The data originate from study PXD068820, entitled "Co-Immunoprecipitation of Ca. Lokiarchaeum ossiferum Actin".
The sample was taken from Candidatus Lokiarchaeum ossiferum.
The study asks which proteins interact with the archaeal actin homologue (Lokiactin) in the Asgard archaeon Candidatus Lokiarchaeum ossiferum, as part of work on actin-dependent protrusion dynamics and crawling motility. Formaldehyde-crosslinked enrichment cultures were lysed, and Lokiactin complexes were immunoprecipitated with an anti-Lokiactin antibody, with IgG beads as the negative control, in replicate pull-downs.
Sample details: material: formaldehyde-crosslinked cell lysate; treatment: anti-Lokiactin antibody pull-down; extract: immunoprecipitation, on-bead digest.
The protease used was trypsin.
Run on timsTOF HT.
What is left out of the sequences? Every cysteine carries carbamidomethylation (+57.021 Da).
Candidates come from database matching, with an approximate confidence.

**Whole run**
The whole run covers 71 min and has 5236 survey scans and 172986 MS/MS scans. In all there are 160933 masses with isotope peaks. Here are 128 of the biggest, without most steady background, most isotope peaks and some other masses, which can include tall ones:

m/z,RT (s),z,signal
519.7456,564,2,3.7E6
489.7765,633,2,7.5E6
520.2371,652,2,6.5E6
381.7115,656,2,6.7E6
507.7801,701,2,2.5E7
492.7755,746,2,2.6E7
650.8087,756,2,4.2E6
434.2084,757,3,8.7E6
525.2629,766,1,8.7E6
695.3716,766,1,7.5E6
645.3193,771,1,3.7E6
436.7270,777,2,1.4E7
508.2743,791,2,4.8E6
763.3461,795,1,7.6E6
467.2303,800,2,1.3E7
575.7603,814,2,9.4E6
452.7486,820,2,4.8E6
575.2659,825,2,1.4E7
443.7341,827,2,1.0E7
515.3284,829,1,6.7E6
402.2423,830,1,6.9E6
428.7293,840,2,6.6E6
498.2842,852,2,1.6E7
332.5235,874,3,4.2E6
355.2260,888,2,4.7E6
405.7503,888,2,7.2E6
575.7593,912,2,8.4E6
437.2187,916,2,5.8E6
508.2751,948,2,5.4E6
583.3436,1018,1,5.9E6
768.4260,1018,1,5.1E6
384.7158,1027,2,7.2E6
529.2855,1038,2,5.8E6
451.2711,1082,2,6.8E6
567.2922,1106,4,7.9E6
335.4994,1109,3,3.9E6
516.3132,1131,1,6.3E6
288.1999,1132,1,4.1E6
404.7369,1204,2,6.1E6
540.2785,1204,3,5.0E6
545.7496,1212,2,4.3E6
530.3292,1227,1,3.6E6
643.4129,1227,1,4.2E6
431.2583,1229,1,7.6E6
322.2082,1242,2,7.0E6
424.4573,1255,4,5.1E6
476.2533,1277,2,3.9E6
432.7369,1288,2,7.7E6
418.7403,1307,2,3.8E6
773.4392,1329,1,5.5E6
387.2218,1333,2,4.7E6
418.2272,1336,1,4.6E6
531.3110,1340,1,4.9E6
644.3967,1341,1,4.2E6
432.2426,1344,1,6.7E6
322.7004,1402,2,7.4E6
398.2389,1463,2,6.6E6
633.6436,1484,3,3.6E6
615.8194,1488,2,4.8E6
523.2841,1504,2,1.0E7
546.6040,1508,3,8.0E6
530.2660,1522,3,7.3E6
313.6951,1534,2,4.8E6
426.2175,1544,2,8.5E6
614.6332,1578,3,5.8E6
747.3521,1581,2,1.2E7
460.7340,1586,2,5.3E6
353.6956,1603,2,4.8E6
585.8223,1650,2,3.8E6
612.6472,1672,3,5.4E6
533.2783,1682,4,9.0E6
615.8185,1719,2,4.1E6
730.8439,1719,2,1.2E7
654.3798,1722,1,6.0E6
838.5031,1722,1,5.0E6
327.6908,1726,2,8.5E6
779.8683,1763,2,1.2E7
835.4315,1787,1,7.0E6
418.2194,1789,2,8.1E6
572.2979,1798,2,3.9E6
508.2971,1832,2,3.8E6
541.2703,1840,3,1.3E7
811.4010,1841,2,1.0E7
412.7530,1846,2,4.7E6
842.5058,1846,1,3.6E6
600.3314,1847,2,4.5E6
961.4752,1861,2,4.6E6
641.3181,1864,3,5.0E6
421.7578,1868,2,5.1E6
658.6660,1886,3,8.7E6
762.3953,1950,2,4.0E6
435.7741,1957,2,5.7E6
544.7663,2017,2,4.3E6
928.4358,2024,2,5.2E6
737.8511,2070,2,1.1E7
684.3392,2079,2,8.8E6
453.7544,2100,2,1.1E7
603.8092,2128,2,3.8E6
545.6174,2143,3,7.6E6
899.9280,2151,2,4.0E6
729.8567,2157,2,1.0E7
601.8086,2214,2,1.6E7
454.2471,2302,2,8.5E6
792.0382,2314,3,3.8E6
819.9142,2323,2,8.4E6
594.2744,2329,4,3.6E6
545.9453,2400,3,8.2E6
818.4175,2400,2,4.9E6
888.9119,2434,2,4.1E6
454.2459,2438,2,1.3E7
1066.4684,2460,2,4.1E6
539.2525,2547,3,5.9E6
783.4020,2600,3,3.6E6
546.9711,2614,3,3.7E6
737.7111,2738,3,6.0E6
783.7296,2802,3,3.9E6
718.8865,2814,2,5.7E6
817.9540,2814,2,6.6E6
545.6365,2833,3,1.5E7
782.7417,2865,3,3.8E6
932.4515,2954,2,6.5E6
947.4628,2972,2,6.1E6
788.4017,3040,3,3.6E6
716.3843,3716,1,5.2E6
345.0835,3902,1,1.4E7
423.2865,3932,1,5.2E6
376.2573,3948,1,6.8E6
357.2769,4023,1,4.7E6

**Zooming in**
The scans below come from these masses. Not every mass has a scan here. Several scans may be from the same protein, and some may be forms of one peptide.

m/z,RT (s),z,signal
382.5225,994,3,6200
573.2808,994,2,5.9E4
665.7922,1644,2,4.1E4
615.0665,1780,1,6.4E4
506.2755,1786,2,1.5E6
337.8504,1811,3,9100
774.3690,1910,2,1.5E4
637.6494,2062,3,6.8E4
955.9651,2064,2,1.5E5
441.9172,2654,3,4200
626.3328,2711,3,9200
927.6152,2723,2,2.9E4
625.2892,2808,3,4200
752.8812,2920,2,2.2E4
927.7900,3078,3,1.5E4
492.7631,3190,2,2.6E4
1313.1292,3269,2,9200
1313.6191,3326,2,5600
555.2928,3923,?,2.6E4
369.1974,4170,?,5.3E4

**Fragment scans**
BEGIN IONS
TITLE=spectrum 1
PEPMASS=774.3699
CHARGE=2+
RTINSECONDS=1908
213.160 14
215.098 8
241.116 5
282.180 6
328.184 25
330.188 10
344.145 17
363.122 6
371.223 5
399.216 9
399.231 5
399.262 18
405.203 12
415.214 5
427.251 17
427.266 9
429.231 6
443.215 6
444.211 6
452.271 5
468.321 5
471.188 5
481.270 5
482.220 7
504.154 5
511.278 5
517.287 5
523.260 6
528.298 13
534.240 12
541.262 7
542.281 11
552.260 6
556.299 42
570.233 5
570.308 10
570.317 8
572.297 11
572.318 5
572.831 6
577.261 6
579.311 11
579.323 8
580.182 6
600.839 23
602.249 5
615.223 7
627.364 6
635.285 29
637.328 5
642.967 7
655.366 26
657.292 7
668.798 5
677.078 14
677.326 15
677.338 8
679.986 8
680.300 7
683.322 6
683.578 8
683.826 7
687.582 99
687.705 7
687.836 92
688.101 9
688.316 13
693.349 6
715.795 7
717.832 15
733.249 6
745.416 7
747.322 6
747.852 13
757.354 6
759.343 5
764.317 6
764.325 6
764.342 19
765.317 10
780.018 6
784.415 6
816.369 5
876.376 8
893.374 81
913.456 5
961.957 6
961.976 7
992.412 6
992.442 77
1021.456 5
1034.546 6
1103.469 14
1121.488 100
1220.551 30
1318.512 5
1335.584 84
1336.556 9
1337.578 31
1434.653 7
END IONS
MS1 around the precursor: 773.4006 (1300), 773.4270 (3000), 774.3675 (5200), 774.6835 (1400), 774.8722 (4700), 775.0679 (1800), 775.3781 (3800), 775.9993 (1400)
Best match: IVDVEVEETEEEK, probability 0.99
Protein: peptidylprolyl isomerase (NEF87_003691, A0ABY6HVI2)
Assigned peaks: 213.160 is b2, 328.184 is b3, 344.145 is internal DVE, 399.262 is a4, 405.203 is y3, 427.251 is b4, 443.215 is internal VDVE, 534.240 is y4, 556.299 is b5, 635.285 is y5, 655.366 is b6, 717.832 is y12(2+), 764.325 is y6, 784.415 is b7, 893.374 is y7, 913.456 is b8, 992.442 is y8, 1103.469 is y9-H2O, 1121.488 is y9, 1220.551 is y10, 1335.584 is y11, 1434.653 is y12

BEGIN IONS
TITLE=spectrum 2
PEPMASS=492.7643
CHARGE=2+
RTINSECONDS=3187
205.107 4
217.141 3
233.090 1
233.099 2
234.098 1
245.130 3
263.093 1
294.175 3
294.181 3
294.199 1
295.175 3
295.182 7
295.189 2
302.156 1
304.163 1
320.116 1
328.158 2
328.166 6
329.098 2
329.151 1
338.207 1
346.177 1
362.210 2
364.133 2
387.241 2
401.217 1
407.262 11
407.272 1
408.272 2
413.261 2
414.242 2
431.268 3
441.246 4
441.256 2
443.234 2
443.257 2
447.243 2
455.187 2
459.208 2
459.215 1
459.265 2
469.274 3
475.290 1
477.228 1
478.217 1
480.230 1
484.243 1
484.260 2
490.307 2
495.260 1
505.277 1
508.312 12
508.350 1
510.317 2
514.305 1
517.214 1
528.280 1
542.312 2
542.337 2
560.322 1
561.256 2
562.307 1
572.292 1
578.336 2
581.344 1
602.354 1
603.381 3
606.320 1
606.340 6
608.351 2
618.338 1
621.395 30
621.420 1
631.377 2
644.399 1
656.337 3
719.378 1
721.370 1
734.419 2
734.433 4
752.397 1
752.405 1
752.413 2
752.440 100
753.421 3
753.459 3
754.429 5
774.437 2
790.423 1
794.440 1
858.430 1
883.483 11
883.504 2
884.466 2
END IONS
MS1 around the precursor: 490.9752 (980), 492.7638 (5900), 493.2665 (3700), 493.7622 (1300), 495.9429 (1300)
Best match: TMMLTLFK, probability 0.99
Protein: Crotonobetainyl-CoA reductase (NEF87_001191, A0ABY6HN16)
Assigned peaks: 233.099 is b2, 245.130 is internal ML, 294.181 is y2, 328.166 is internal MLT-H2O, 346.177 is internal MLT, 362.210 is internal TLF, 364.133 is b3, 407.262 is y3, 459.208 is b4-H2O, 459.265 is internal MLTL, 475.290 is internal LTLF, 477.228 is b4, 484.260 is prec-NH3(2+), 490.307 is y4-H2O, 508.312 is y4, 603.381 is y5-H2O, 621.395 is y5, 734.433 is y6-H2O, 752.440 is y6, 883.483 is y7

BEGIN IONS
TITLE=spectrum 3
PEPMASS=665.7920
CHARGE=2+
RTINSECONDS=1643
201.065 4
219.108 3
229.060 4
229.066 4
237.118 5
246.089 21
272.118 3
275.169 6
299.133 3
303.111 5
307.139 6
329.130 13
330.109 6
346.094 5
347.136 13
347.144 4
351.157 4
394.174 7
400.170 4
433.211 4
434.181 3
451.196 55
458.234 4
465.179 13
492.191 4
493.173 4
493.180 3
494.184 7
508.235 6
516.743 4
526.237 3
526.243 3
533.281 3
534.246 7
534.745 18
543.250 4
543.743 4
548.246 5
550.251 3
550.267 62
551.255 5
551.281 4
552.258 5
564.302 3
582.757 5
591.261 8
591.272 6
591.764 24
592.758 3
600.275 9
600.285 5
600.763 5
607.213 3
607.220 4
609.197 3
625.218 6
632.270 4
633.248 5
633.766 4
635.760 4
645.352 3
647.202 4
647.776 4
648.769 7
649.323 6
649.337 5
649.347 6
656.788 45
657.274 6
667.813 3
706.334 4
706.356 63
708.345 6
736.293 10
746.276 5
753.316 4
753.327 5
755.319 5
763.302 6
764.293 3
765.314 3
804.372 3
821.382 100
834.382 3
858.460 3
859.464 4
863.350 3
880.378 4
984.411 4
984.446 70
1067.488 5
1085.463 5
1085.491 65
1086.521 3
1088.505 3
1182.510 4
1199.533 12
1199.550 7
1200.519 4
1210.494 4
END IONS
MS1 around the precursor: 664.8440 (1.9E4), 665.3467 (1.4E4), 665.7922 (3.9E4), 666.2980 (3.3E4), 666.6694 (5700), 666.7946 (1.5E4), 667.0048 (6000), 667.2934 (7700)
Best match: MNTYDGVVGSCK, probability 0.99
Protein: Crotonobetainyl-CoA reductase (NEF87_001191, A0ABY6HN16)
Assigned peaks: 229.066 is b2-NH3, 246.089 is b2, 307.139 is y2, 329.130 is b3-H2O, 330.109 is b3-NH3, 347.136 is b3, 394.174 is y3, 451.196 is y4, 492.191 is b4-H2O, 493.173 is b4-NH3, 494.184 is internal NTYD, 534.246 is y10-H2O(2+), 534.745 is y10-NH3(2+), 543.250 is y10(2+), 550.267 is y5, 591.272 is y11-H2O(2+), 591.764 is y11-NH3(2+), 600.275 is y11(2+), 607.220 is b5-H2O, 625.218 is b5, 649.337 is y6, 656.788 is prec-H2O(2+), 657.274 is prec-NH3(2+), 706.356 is y7, 763.302 is b7-H2O, 764.293 is b7-NH3, 821.382 is y8, 863.350 is b8-NH3, 880.378 is b8, 984.446 is y9, 1067.488 is y10-H2O, 1085.491 is y10, 1182.510 is y11-NH3, 1199.533 is y11

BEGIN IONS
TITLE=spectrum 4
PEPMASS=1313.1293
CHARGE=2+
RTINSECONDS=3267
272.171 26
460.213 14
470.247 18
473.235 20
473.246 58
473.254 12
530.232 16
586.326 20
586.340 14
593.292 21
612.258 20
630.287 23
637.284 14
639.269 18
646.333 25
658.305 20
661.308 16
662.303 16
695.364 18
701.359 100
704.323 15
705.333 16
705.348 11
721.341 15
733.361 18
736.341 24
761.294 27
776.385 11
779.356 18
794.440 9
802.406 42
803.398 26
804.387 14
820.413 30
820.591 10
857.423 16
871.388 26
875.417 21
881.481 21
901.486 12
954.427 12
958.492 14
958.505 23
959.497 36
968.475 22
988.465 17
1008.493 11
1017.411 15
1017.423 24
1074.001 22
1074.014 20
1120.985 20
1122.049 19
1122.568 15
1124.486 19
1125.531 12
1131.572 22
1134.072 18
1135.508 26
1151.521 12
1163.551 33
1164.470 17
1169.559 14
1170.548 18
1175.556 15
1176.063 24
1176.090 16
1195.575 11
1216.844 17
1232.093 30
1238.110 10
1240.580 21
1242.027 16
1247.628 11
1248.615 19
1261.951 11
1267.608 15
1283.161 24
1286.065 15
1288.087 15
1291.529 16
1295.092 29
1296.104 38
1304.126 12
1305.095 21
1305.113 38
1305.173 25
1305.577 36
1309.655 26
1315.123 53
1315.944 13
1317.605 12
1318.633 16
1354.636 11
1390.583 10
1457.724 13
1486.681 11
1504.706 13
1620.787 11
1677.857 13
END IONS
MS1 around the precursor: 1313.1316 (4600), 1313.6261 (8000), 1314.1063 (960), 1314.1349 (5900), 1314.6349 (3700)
Best match: IYTTNGAVADYFSTYGVTDISNPR, probability 0.99
Protein: Crotonobetainyl-CoA reductase (NEF87_001191, A0ABY6HN16)
Assigned peaks: 272.171 is y2, 473.246 is y4, 586.326 is y5, 593.292 is b5, 701.359 is y6, 704.323 is b7-NH3, 721.341 is b7, 802.406 is y7, 803.398 is b8-NH3, 820.413 is b8, 901.486 is y8, 958.492 is y9, 988.465 is y18(2+), 1074.001 is y20(2+), 1151.521 is b11-H2O, 1169.559 is b11, 1304.126 is prec-H2O(2+), 1309.655 is y12, 1486.681 is b14-H2O, 1504.706 is b14

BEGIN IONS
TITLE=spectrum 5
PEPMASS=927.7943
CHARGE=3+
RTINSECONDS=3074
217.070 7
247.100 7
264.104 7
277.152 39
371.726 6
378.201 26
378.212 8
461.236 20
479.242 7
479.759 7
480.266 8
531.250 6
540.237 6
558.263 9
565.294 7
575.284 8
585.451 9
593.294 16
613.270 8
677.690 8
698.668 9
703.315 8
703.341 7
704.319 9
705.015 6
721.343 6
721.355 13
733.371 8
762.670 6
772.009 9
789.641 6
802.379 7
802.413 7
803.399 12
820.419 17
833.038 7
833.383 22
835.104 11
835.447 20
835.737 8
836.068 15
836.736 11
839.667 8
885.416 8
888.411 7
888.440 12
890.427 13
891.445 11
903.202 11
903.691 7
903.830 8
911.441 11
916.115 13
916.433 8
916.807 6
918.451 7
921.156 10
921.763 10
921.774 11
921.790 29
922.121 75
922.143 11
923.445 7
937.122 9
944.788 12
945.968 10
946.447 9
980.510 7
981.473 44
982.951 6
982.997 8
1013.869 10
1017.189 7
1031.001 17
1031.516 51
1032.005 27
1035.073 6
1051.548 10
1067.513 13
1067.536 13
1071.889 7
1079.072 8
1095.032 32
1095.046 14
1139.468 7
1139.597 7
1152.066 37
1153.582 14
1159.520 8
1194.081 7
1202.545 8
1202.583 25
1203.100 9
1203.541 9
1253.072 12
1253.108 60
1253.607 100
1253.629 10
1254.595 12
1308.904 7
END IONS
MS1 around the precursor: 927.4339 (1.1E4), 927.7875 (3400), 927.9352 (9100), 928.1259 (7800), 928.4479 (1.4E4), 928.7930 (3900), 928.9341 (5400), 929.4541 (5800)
Relative to scan 4, this peptide measures about 156.12 Da heavier. Shared peaks include that scan's b5, b7 and b8. Moved by the same mass, divided by the ion's charge: that scan's y20(2+) to 1152.066 (y21(2+) here).
Best match: IYTTNGAVADYFSTYGVTDISNPRR, probability 0.90
Protein: Crotonobetainyl-CoA reductase (NEF87_001191, A0ABY6HN16)
Assigned peaks: 277.152 is b2, 371.726 is y6(2+), 378.201 is b3, 461.236 is b4-H2O, 479.242 is b4, 479.759 is y8(2+), 575.284 is b5-H2O, 593.294 is b5, 703.341 is b7-H2O, 704.319 is b7-NH3, 721.355 is b7, 733.371 is y13(2+), 802.413 is b8-H2O, 803.399 is b8-NH3, 820.419 is b8, 835.737 is y23(3+), 836.068 is y23(3+) isotope, 888.440 is y15(2+), 891.445 is b9, 921.790 is prec-H2O(3+), 922.121 is prec-NH3(3+), 945.968 is y16(2+), 981.473 is y17(2+), 1031.001 is y18(2+), 1095.032 is y20(2+), 1152.066 is y21(2+), 1194.081 is y22-NH3(2+), 1202.583 is y22(2+), 1253.108 is y23(2+), 1253.607 is y23(2+) isotope

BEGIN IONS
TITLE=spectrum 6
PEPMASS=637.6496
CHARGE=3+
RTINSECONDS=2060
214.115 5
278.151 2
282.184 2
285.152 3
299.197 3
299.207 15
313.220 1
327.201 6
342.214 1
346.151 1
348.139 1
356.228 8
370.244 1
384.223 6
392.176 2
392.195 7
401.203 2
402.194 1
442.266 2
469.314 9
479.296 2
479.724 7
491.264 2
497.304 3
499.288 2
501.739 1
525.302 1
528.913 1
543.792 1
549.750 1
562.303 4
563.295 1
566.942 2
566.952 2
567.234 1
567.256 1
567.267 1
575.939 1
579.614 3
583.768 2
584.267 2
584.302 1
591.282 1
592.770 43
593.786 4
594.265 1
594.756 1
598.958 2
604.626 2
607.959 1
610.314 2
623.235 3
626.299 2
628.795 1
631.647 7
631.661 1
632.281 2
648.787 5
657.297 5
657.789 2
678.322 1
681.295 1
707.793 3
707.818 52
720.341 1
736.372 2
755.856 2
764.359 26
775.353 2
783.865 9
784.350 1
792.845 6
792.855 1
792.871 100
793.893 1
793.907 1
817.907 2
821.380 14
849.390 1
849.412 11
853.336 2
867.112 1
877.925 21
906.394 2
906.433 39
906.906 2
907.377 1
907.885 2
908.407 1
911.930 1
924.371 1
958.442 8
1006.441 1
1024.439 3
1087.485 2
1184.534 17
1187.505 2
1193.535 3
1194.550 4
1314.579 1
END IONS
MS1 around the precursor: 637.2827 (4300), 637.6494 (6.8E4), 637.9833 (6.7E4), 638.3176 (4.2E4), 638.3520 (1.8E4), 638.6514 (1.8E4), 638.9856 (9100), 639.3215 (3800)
Best match: VGGIGITEPEHGSDAVNMK, probability 0.99
Protein: Crotonobetainyl-CoA reductase (NEF87_001191, A0ABY6HN16)
Assigned peaks: 214.115 is b3, 278.151 is y2, 299.207 is a4, 327.201 is b4, 356.228 is a5, 384.223 is b5, 392.195 is y3, 401.203 is internal GITE, 402.194 is y8-H2O(2+), 469.314 is a6, 479.296 is b6-H2O, 479.724 is y9(2+), 491.264 is y4, 497.304 is b6, 562.303 is y5, 583.768 is y11-H2O(2+), 584.267 is y11-H2O(2+) isotope, 592.770 is y11(2+), 604.626 is y18(3+), 631.647 is prec-H2O(3+), 648.787 is y12-NH3(2+), 657.297 is y12(2+), 707.818 is y13(2+), 764.359 is y7, 783.865 is y15-H2O(2+), 784.350 is y15-NH3(2+), 792.871 is y15(2+), 821.380 is y8, 849.412 is y16(2+), 877.925 is y17(2+), 906.433 is y18(2+), 958.442 is y9, 1087.485 is y10, 1184.534 is y11

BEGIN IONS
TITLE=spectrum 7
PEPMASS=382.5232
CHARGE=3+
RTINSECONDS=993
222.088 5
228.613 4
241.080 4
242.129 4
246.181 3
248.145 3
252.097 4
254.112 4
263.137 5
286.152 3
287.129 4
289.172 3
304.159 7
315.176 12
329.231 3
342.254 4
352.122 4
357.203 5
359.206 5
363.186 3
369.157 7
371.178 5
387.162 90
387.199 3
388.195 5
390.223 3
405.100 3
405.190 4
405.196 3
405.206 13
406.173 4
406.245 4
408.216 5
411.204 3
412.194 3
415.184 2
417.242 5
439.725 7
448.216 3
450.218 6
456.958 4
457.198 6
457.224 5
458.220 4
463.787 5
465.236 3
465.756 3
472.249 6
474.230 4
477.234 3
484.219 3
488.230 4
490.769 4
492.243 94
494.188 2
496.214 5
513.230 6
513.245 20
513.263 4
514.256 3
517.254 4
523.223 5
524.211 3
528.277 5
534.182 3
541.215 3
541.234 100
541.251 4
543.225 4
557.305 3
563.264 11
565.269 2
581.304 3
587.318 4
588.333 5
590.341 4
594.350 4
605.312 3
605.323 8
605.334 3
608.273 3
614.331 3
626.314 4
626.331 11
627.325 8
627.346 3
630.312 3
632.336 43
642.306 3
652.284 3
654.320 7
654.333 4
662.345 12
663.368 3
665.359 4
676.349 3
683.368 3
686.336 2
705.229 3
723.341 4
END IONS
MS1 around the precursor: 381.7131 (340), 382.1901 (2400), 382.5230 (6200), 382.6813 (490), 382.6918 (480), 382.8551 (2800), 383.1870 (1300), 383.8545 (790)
Best match: RDDPGLSTER, probability 0.99
Protein: Crotonobetainyl-CoA reductase (NEF87_001191, A0ABY6HN16)
Assigned peaks: 286.152 is y2-H2O, 304.159 is y2, 369.157 is b3-H2O, 371.178 is b7(2+), 387.162 is b3, 387.199 is y3-H2O, 405.206 is y3, 474.230 is y4-H2O, 484.219 is b4, 492.243 is y4, 523.223 is b5-H2O, 524.211 is b5-NH3, 541.234 is b5, 587.318 is y5-H2O, 605.323 is y5, 654.320 is b6, 662.345 is y6, 723.341 is b7-H2O

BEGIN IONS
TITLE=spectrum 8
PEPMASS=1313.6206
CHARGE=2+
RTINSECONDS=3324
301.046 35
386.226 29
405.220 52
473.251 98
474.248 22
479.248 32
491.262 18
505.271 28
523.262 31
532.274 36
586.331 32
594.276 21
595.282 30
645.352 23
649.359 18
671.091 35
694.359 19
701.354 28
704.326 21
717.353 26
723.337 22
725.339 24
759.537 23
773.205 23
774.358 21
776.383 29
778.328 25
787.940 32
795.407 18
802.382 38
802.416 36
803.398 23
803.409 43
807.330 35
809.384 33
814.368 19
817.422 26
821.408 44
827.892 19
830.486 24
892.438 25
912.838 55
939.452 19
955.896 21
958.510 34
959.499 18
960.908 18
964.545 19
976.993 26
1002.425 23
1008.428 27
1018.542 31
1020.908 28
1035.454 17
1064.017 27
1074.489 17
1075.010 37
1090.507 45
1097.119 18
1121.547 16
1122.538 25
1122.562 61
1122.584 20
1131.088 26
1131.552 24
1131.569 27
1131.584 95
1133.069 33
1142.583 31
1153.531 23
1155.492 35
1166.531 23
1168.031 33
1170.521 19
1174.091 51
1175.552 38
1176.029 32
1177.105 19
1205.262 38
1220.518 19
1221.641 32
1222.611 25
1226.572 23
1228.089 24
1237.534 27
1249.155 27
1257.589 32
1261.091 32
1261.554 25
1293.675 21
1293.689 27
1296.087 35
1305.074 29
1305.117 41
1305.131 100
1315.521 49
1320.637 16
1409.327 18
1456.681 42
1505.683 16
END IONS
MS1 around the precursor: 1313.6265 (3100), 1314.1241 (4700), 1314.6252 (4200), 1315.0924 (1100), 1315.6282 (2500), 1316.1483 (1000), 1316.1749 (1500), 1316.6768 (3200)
Compared with scan 4, this peptide measures about 0.98 Da heavier. Shared peaks include scan 4's y4, y5, y6, y7 and y9. Shifted by that mass, divided by the ion's charge: that scan's b5 to 594.276, b8 to 821.408, b11 to 1170.521, b14 to 1505.683, y20(2+) to 1074.489.
Best match: IYTTN[Deamidated]GAVADYFSTYGVTDISNPR, probability 0.95
Protein: Crotonobetainyl-CoA reductase (NEF87_001191, A0ABY6HN16)
Assigned peaks: 473.251 is y4, 479.248 is b4, 586.331 is y5, 594.276 is b5, 701.354 is y6, 704.326 is b7-H2O, 802.416 is y7, 803.398 is b8-H2O, 821.408 is b8, 892.438 is b9, 958.510 is y9, 1074.489 is y20(2+), 1121.547 is y10, 1166.531 is y22-H2O(2+), 1170.521 is b11, 1175.552 is y22(2+), 1222.611 is y11, 1305.117 is prec-NH3(2+), 1456.681 is y13, 1505.683 is b14

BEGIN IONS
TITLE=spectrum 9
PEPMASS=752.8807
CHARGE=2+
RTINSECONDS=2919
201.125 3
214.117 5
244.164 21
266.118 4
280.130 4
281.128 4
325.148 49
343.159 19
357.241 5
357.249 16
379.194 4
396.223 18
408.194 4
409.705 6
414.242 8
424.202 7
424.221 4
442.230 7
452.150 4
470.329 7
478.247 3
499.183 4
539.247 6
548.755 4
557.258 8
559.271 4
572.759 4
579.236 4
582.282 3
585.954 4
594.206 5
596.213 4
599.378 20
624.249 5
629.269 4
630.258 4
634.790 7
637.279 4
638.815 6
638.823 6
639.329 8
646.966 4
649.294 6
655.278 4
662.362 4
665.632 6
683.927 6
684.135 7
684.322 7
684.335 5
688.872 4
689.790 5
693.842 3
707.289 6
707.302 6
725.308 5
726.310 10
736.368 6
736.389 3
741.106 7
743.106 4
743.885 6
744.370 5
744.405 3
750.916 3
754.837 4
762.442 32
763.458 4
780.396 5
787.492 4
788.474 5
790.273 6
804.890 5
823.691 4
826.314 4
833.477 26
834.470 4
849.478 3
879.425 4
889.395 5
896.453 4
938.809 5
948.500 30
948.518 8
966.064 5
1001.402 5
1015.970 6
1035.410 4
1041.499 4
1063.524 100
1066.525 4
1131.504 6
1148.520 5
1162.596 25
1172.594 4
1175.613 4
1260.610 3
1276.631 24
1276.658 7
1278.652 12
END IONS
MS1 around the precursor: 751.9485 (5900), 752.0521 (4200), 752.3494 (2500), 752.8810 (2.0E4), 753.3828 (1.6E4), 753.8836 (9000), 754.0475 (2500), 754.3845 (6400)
Best match: EVNVDDAYEILPK, probability 0.99
Protein: Crotonobetainyl-CoA reductase (NEF87_001191, A0ABY6HN16)
Assigned peaks: 201.125 is a2, 214.117 is internal VN, 244.164 is y2, 325.148 is b3-H2O, 343.159 is b3, 357.249 is y3, 424.221 is b4-H2O, 442.230 is b4, 470.329 is y4, 539.247 is b5-H2O, 557.258 is b5, 599.378 is y5, 638.823 is y11(2+), 639.329 is y11(2+) isotope, 725.308 is b7-H2O, 743.885 is prec-H2O(2+), 744.370 is prec-NH3(2+), 762.442 is y6, 833.477 is y7, 948.500 is y8, 1035.410 is b9, 1063.524 is y9, 1131.504 is b10-NH3, 1148.520 is b10, 1162.596 is y10, 1276.631 is y11

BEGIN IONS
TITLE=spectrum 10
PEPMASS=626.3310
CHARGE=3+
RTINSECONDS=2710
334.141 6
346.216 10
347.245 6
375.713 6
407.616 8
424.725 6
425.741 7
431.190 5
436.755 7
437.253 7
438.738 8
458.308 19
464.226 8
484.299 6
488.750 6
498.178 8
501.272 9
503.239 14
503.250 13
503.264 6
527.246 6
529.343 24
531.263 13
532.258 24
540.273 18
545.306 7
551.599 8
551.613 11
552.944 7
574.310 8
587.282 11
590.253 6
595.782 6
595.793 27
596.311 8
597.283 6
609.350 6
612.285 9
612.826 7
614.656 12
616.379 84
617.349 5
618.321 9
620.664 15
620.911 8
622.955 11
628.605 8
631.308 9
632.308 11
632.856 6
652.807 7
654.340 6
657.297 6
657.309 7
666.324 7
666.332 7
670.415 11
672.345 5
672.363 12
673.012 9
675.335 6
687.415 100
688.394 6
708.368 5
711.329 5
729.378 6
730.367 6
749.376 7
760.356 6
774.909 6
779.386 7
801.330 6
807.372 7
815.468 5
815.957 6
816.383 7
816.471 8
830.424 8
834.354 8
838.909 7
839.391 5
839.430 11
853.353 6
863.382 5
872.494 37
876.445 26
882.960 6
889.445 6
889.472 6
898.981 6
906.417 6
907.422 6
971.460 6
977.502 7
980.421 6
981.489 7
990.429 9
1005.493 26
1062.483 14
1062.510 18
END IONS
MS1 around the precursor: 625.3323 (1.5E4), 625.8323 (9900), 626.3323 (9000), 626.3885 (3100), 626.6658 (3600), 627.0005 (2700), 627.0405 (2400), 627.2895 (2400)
Best match: VTDKVEGFEGQASALLGR, probability 0.99
Protein: peptidylprolyl isomerase (NEF87_003691, A0ABY6HVI2)
Assigned peaks: 334.141 is internal EGF, 436.755 is y9(2+), 437.253 is y9(2+) isotope, 458.308 is y4, 501.272 is y10(2+), 503.250 is b9(2+), 529.343 is y5, 587.282 is b11-NH3(2+), 595.793 is b11(2+), 616.379 is y6, 620.664 is prec-NH3(3+), 631.308 is b12(2+), 654.340 is b6-H2O, 672.363 is b6, 687.415 is y7, 708.368 is y14-H2O(2+), 729.378 is b7, 815.468 is y8, 830.424 is y16-NH3(2+), 872.494 is y9, 876.445 is b8, 889.445 is y17(2+), 1005.493 is b9, 1062.510 is b10

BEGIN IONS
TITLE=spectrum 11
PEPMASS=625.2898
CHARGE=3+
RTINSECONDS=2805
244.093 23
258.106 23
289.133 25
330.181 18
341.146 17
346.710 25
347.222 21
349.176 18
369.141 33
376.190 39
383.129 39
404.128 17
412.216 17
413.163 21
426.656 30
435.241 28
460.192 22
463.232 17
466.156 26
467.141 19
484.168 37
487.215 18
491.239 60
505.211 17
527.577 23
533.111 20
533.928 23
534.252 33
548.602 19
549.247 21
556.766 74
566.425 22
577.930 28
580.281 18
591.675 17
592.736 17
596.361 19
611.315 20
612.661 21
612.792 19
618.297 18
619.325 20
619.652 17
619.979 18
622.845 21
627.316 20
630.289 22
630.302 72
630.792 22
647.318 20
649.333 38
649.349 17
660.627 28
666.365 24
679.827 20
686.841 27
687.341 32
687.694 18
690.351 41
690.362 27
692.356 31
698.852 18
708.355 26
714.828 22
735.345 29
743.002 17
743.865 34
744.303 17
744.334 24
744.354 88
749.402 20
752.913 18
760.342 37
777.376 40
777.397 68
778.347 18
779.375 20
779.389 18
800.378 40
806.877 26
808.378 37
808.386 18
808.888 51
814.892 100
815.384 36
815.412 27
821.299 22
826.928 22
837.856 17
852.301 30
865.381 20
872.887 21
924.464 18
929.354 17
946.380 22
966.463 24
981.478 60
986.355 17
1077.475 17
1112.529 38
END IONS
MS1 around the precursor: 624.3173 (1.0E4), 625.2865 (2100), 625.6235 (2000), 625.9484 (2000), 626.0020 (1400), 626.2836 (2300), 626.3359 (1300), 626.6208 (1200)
Best match: EEQDLFMGFQDVCKK, probability 0.99
Protein: Crotonobetainyl-CoA reductase (NEF87_001191, A0ABY6HN16)
Assigned peaks: 369.141 is b3-H2O, 376.190 is internal DLF, 435.241 is y3, 484.168 is b4-H2O, 491.239 is y8(2+), 556.766 is y9(2+), 630.302 is y10(2+), 649.333 is y5, 686.841 is y11(2+), 687.341 is y11(2+) isotope, 735.345 is y12-H2O(2+), 744.334 is b6-H2O, 744.354 is y12(2+), 777.397 is y6, 808.386 is y13(2+), 924.464 is y7, 981.478 is y8, 1112.529 is y9

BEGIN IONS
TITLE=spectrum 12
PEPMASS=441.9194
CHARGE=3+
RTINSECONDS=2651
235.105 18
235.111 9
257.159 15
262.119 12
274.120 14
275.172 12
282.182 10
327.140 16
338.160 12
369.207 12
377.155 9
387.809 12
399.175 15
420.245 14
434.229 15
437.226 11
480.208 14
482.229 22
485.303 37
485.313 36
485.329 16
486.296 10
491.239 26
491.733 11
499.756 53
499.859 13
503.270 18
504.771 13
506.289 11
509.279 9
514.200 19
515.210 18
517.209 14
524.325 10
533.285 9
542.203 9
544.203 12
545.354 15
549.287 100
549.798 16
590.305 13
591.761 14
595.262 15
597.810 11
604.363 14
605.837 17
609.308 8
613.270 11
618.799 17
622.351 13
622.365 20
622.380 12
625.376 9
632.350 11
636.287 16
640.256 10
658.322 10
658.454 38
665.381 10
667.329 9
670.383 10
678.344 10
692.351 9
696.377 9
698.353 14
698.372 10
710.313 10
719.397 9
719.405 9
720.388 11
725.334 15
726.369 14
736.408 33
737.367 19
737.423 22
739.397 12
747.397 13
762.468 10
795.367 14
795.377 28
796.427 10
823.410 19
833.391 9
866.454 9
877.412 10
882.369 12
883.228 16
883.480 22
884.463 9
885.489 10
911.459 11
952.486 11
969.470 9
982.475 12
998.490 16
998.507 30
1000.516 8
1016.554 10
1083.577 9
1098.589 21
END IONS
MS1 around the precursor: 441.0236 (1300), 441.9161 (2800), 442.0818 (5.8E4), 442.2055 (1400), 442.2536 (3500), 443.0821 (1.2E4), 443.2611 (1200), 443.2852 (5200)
Best match: LLVDFNHPLAGK, probability 0.99
Protein: peptidylprolyl isomerase (NEF87_003691, A0ABY6HVI2)
Assigned peaks: 257.159 is y3-H2O, 275.172 is y3, 282.182 is internal PLA, 485.313 is y5, 491.239 is y9-NH3(2+), 499.756 is y9(2+), 549.287 is y10(2+), 605.837 is y11(2+), 622.365 is y6, 719.397 is y7-NH3, 736.408 is y7, 866.454 is y8-NH3, 883.480 is y8, 998.507 is y9

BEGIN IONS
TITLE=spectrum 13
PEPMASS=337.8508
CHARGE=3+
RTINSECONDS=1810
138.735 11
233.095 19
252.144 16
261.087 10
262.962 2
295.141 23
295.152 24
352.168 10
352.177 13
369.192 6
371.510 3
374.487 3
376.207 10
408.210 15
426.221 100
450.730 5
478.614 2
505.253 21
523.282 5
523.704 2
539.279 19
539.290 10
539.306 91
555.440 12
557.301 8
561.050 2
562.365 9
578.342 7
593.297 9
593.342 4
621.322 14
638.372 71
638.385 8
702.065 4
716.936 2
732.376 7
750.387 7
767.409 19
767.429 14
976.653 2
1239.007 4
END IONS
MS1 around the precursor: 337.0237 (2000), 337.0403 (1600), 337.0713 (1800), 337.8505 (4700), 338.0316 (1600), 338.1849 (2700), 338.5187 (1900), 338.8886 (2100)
Best match: LMEVLGGHR, probability 0.99
Protein: Crotonobetainyl-CoA reductase (NEF87_001191, A0ABY6HN16)
Assigned peaks: 233.095 is internal ME-CO, 261.087 is internal ME, 295.152 is y2-NH3, 352.177 is y3-NH3, 369.192 is y3, 408.210 is y4-H2O, 426.221 is y4, 539.306 is y5, 638.372 is y6, 750.387 is y7-NH3, 767.409 is y7

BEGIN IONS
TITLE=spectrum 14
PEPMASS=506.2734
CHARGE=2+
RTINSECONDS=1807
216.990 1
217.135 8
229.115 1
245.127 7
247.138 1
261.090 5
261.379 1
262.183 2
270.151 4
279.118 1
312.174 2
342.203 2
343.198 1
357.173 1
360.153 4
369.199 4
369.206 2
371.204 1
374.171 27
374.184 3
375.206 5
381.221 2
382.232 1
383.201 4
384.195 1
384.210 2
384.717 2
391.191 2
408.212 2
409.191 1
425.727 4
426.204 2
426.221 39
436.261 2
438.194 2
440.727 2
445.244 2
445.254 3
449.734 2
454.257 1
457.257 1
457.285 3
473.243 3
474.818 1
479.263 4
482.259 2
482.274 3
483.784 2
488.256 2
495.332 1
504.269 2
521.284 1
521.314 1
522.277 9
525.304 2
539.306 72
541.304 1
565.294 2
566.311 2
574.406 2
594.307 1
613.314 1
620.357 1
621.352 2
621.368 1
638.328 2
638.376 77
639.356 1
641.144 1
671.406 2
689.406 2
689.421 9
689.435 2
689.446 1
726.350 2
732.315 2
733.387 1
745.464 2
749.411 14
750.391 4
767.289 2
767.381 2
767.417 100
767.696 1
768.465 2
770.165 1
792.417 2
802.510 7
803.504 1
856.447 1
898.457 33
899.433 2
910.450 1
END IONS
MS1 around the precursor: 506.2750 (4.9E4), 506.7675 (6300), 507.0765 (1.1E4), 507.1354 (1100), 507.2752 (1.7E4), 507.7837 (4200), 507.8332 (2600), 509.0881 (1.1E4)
The same neutral mass as scan 13, in a different charge state and at about the same time. Recurring here: that scan's y3, y4, y5, y6 and y7.
Best match: LMEVLGGHR, probability 0.99
Protein: Crotonobetainyl-CoA reductase (NEF87_001191, A0ABY6HN16)
Assigned peaks: 217.135 is a2, 245.127 is b2, 261.090 is internal ME, 270.151 is y5(2+), 312.174 is y2, 342.203 is internal EVL, 369.199 is y3, 374.171 is b3, 375.206 is y7-H2O(2+), 384.210 is y7(2+), 408.212 is y4-H2O, 409.191 is y4-NH3, 426.221 is y4, 440.727 is y8-H2O(2+), 449.734 is y8(2+), 473.243 is b4, 522.277 is y5-NH3, 539.306 is y5, 621.352 is y6-NH3, 638.376 is y6, 749.411 is y7-H2O, 750.391 is y7-NH3, 767.417 is y7, 898.457 is y8

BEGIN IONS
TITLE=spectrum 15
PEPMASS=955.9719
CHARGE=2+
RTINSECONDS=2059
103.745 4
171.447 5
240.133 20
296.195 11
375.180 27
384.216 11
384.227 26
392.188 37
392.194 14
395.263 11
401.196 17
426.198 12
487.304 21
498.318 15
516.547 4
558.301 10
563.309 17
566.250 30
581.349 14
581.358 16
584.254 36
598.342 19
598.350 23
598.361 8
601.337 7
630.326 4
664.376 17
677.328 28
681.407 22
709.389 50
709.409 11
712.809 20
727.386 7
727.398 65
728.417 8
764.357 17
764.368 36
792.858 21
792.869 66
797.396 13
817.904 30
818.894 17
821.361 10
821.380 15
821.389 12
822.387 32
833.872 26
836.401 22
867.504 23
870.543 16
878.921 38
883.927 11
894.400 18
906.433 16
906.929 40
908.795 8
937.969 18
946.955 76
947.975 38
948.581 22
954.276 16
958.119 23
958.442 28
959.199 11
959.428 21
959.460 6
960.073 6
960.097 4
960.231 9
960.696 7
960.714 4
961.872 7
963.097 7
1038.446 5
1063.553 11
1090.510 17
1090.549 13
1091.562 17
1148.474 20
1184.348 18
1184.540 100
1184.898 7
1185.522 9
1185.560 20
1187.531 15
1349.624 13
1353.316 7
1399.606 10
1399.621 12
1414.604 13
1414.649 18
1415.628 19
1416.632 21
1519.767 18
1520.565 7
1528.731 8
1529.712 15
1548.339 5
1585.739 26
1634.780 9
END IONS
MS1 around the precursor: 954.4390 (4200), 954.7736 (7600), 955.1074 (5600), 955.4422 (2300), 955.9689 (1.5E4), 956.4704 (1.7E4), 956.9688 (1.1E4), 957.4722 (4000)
The same neutral mass as scan 6, at another charge and at about the same time. Recurring here: that scan's b5, y3, y7, y8, y9, y11, y15(2+) and y18(2+).
Best match: VGGIGITEPEHGSDAVNMK, probability 0.99
Protein: Crotonobetainyl-CoA reductase (NEF87_001191, A0ABY6HN16)
Assigned peaks: 384.227 is b5, 392.194 is y3, 584.254 is y11-NH3(2+), 598.361 is b7, 677.328 is y6, 709.389 is b8-H2O, 727.398 is b8, 764.357 is y7, 792.869 is y15(2+), 821.380 is y8, 906.433 is y18(2+), 946.955 is prec-H2O(2+), 958.442 is y9, 1090.549 is b11, 1184.540 is y11, 1349.624 is b14, 1414.649 is y13, 1519.767 is b16

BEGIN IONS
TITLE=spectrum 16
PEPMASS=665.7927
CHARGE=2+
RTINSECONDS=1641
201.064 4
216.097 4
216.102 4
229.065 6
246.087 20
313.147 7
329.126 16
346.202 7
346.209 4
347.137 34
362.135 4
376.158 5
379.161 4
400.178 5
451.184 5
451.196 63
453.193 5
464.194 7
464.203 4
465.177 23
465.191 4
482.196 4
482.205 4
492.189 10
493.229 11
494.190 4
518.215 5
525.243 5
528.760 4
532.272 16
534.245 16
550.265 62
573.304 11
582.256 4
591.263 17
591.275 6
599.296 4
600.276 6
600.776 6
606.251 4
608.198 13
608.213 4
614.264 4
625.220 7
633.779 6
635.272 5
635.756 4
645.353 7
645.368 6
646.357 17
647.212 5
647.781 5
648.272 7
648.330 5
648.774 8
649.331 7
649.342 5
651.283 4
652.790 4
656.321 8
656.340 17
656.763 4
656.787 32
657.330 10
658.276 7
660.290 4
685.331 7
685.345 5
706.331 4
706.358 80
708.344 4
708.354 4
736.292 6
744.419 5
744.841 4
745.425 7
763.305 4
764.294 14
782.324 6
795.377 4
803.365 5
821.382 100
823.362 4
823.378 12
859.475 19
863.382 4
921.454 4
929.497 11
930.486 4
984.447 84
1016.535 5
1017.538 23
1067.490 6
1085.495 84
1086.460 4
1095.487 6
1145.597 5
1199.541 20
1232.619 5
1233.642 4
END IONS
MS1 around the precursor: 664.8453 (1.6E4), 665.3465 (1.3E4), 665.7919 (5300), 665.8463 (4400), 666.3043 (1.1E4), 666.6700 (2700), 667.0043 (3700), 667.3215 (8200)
The same precursor as scan 3 and at about the same time. The peaks in common include that scan's y5, y6, y7, y8, y9, y10, y11 and y11(2+).
Best match: MNTYDGVVGSCK, probability 0.99
Protein: Crotonobetainyl-CoA reductase (NEF87_001191, A0ABY6HN16)
Assigned peaks: 216.097 is internal NT, 229.065 is b2-NH3, 246.087 is b2, 329.126 is b3-H2O, 347.137 is b3, 376.158 is y3-H2O, 379.161 is internal NTY, 451.196 is y4, 492.189 is b4-H2O, 494.190 is internal NTYD, 534.245 is y10-H2O(2+), 550.265 is y5, 591.263 is y11-H2O(2+), 600.276 is y11(2+), 600.776 is y11(2+) isotope, 608.198 is b5-NH3, 625.220 is b5, 649.331 is y6, 656.787 is prec-H2O(2+), 706.358 is y7, 763.305 is b7-H2O, 764.294 is b7-NH3, 803.365 is y8-H2O, 821.382 is y8, 984.447 is y9, 1067.490 is y10-H2O, 1085.495 is y10, 1199.541 is y11

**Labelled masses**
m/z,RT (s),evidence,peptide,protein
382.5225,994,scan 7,RDDPGLSTER,Crotonobetainyl-CoA reductase (A0ABY6HN16)
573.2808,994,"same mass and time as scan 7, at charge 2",RDDPGLSTER,Crotonobetainyl-CoA reductase (A0ABY6HN16)
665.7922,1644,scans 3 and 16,MNTYDGVVGSCK,Crotonobetainyl-CoA reductase (A0ABY6HN16)
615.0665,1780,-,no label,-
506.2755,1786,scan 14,LMEVLGGHR,Crotonobetainyl-CoA reductase (A0ABY6HN16)
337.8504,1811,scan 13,LMEVLGGHR,Crotonobetainyl-CoA reductase (A0ABY6HN16)
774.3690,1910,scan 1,IVDVEVEETEEEK,peptidylprolyl isomerase (A0ABY6HVI2)
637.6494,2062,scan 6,VGGIGITEPEHGSDAVNMK,Crotonobetainyl-CoA reductase (A0ABY6HN16)
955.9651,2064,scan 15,VGGIGITEPEHGSDAVNMK,Crotonobetainyl-CoA reductase (A0ABY6HN16)
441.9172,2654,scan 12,LLVDFNHPLAGK,peptidylprolyl isomerase (A0ABY6HVI2)
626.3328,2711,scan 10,VTDKVEGFEGQASALLGR,peptidylprolyl isomerase (A0ABY6HVI2)
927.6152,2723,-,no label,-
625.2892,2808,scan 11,EEQDLFMGFQDVCKK,Crotonobetainyl-CoA reductase (A0ABY6HN16)
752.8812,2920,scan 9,EVNVDDAYEILPK,Crotonobetainyl-CoA reductase (A0ABY6HN16)
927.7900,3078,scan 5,IYTTNGAVADYFSTYGVTDISNPRR,Crotonobetainyl-CoA reductase (A0ABY6HN16)
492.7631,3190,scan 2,TMMLTLFK,Crotonobetainyl-CoA reductase (A0ABY6HN16)
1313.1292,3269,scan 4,IYTTNGAVADYFSTYGVTDISNPR,Crotonobetainyl-CoA reductase (A0ABY6HN16)
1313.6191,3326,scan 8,IYTTN[Deamidated]GAVADYFSTYGVTDISNPR,Crotonobetainyl-CoA reductase (A0ABY6HN16)
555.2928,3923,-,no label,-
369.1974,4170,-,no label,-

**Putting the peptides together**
- Scans 1, 10 and 12: 3 peptides of peptidylprolyl isomerase (NEF87_003691, A0ABY6HVI2). These scans cover residues 7-19, 181-192 and 200-217 of its 309 residues.
- Scans 2, 3, 4, 5, 6, 7, 8, 9, 11, 13, 14, 15 and 16: 9 peptides of Crotonobetainyl-CoA reductase (NEF87_001191, A0ABY6HN16). These scans cover residues 51-65, 69-81, 91-102, 156-174, 192-234 and 414-422 of its 530 residues.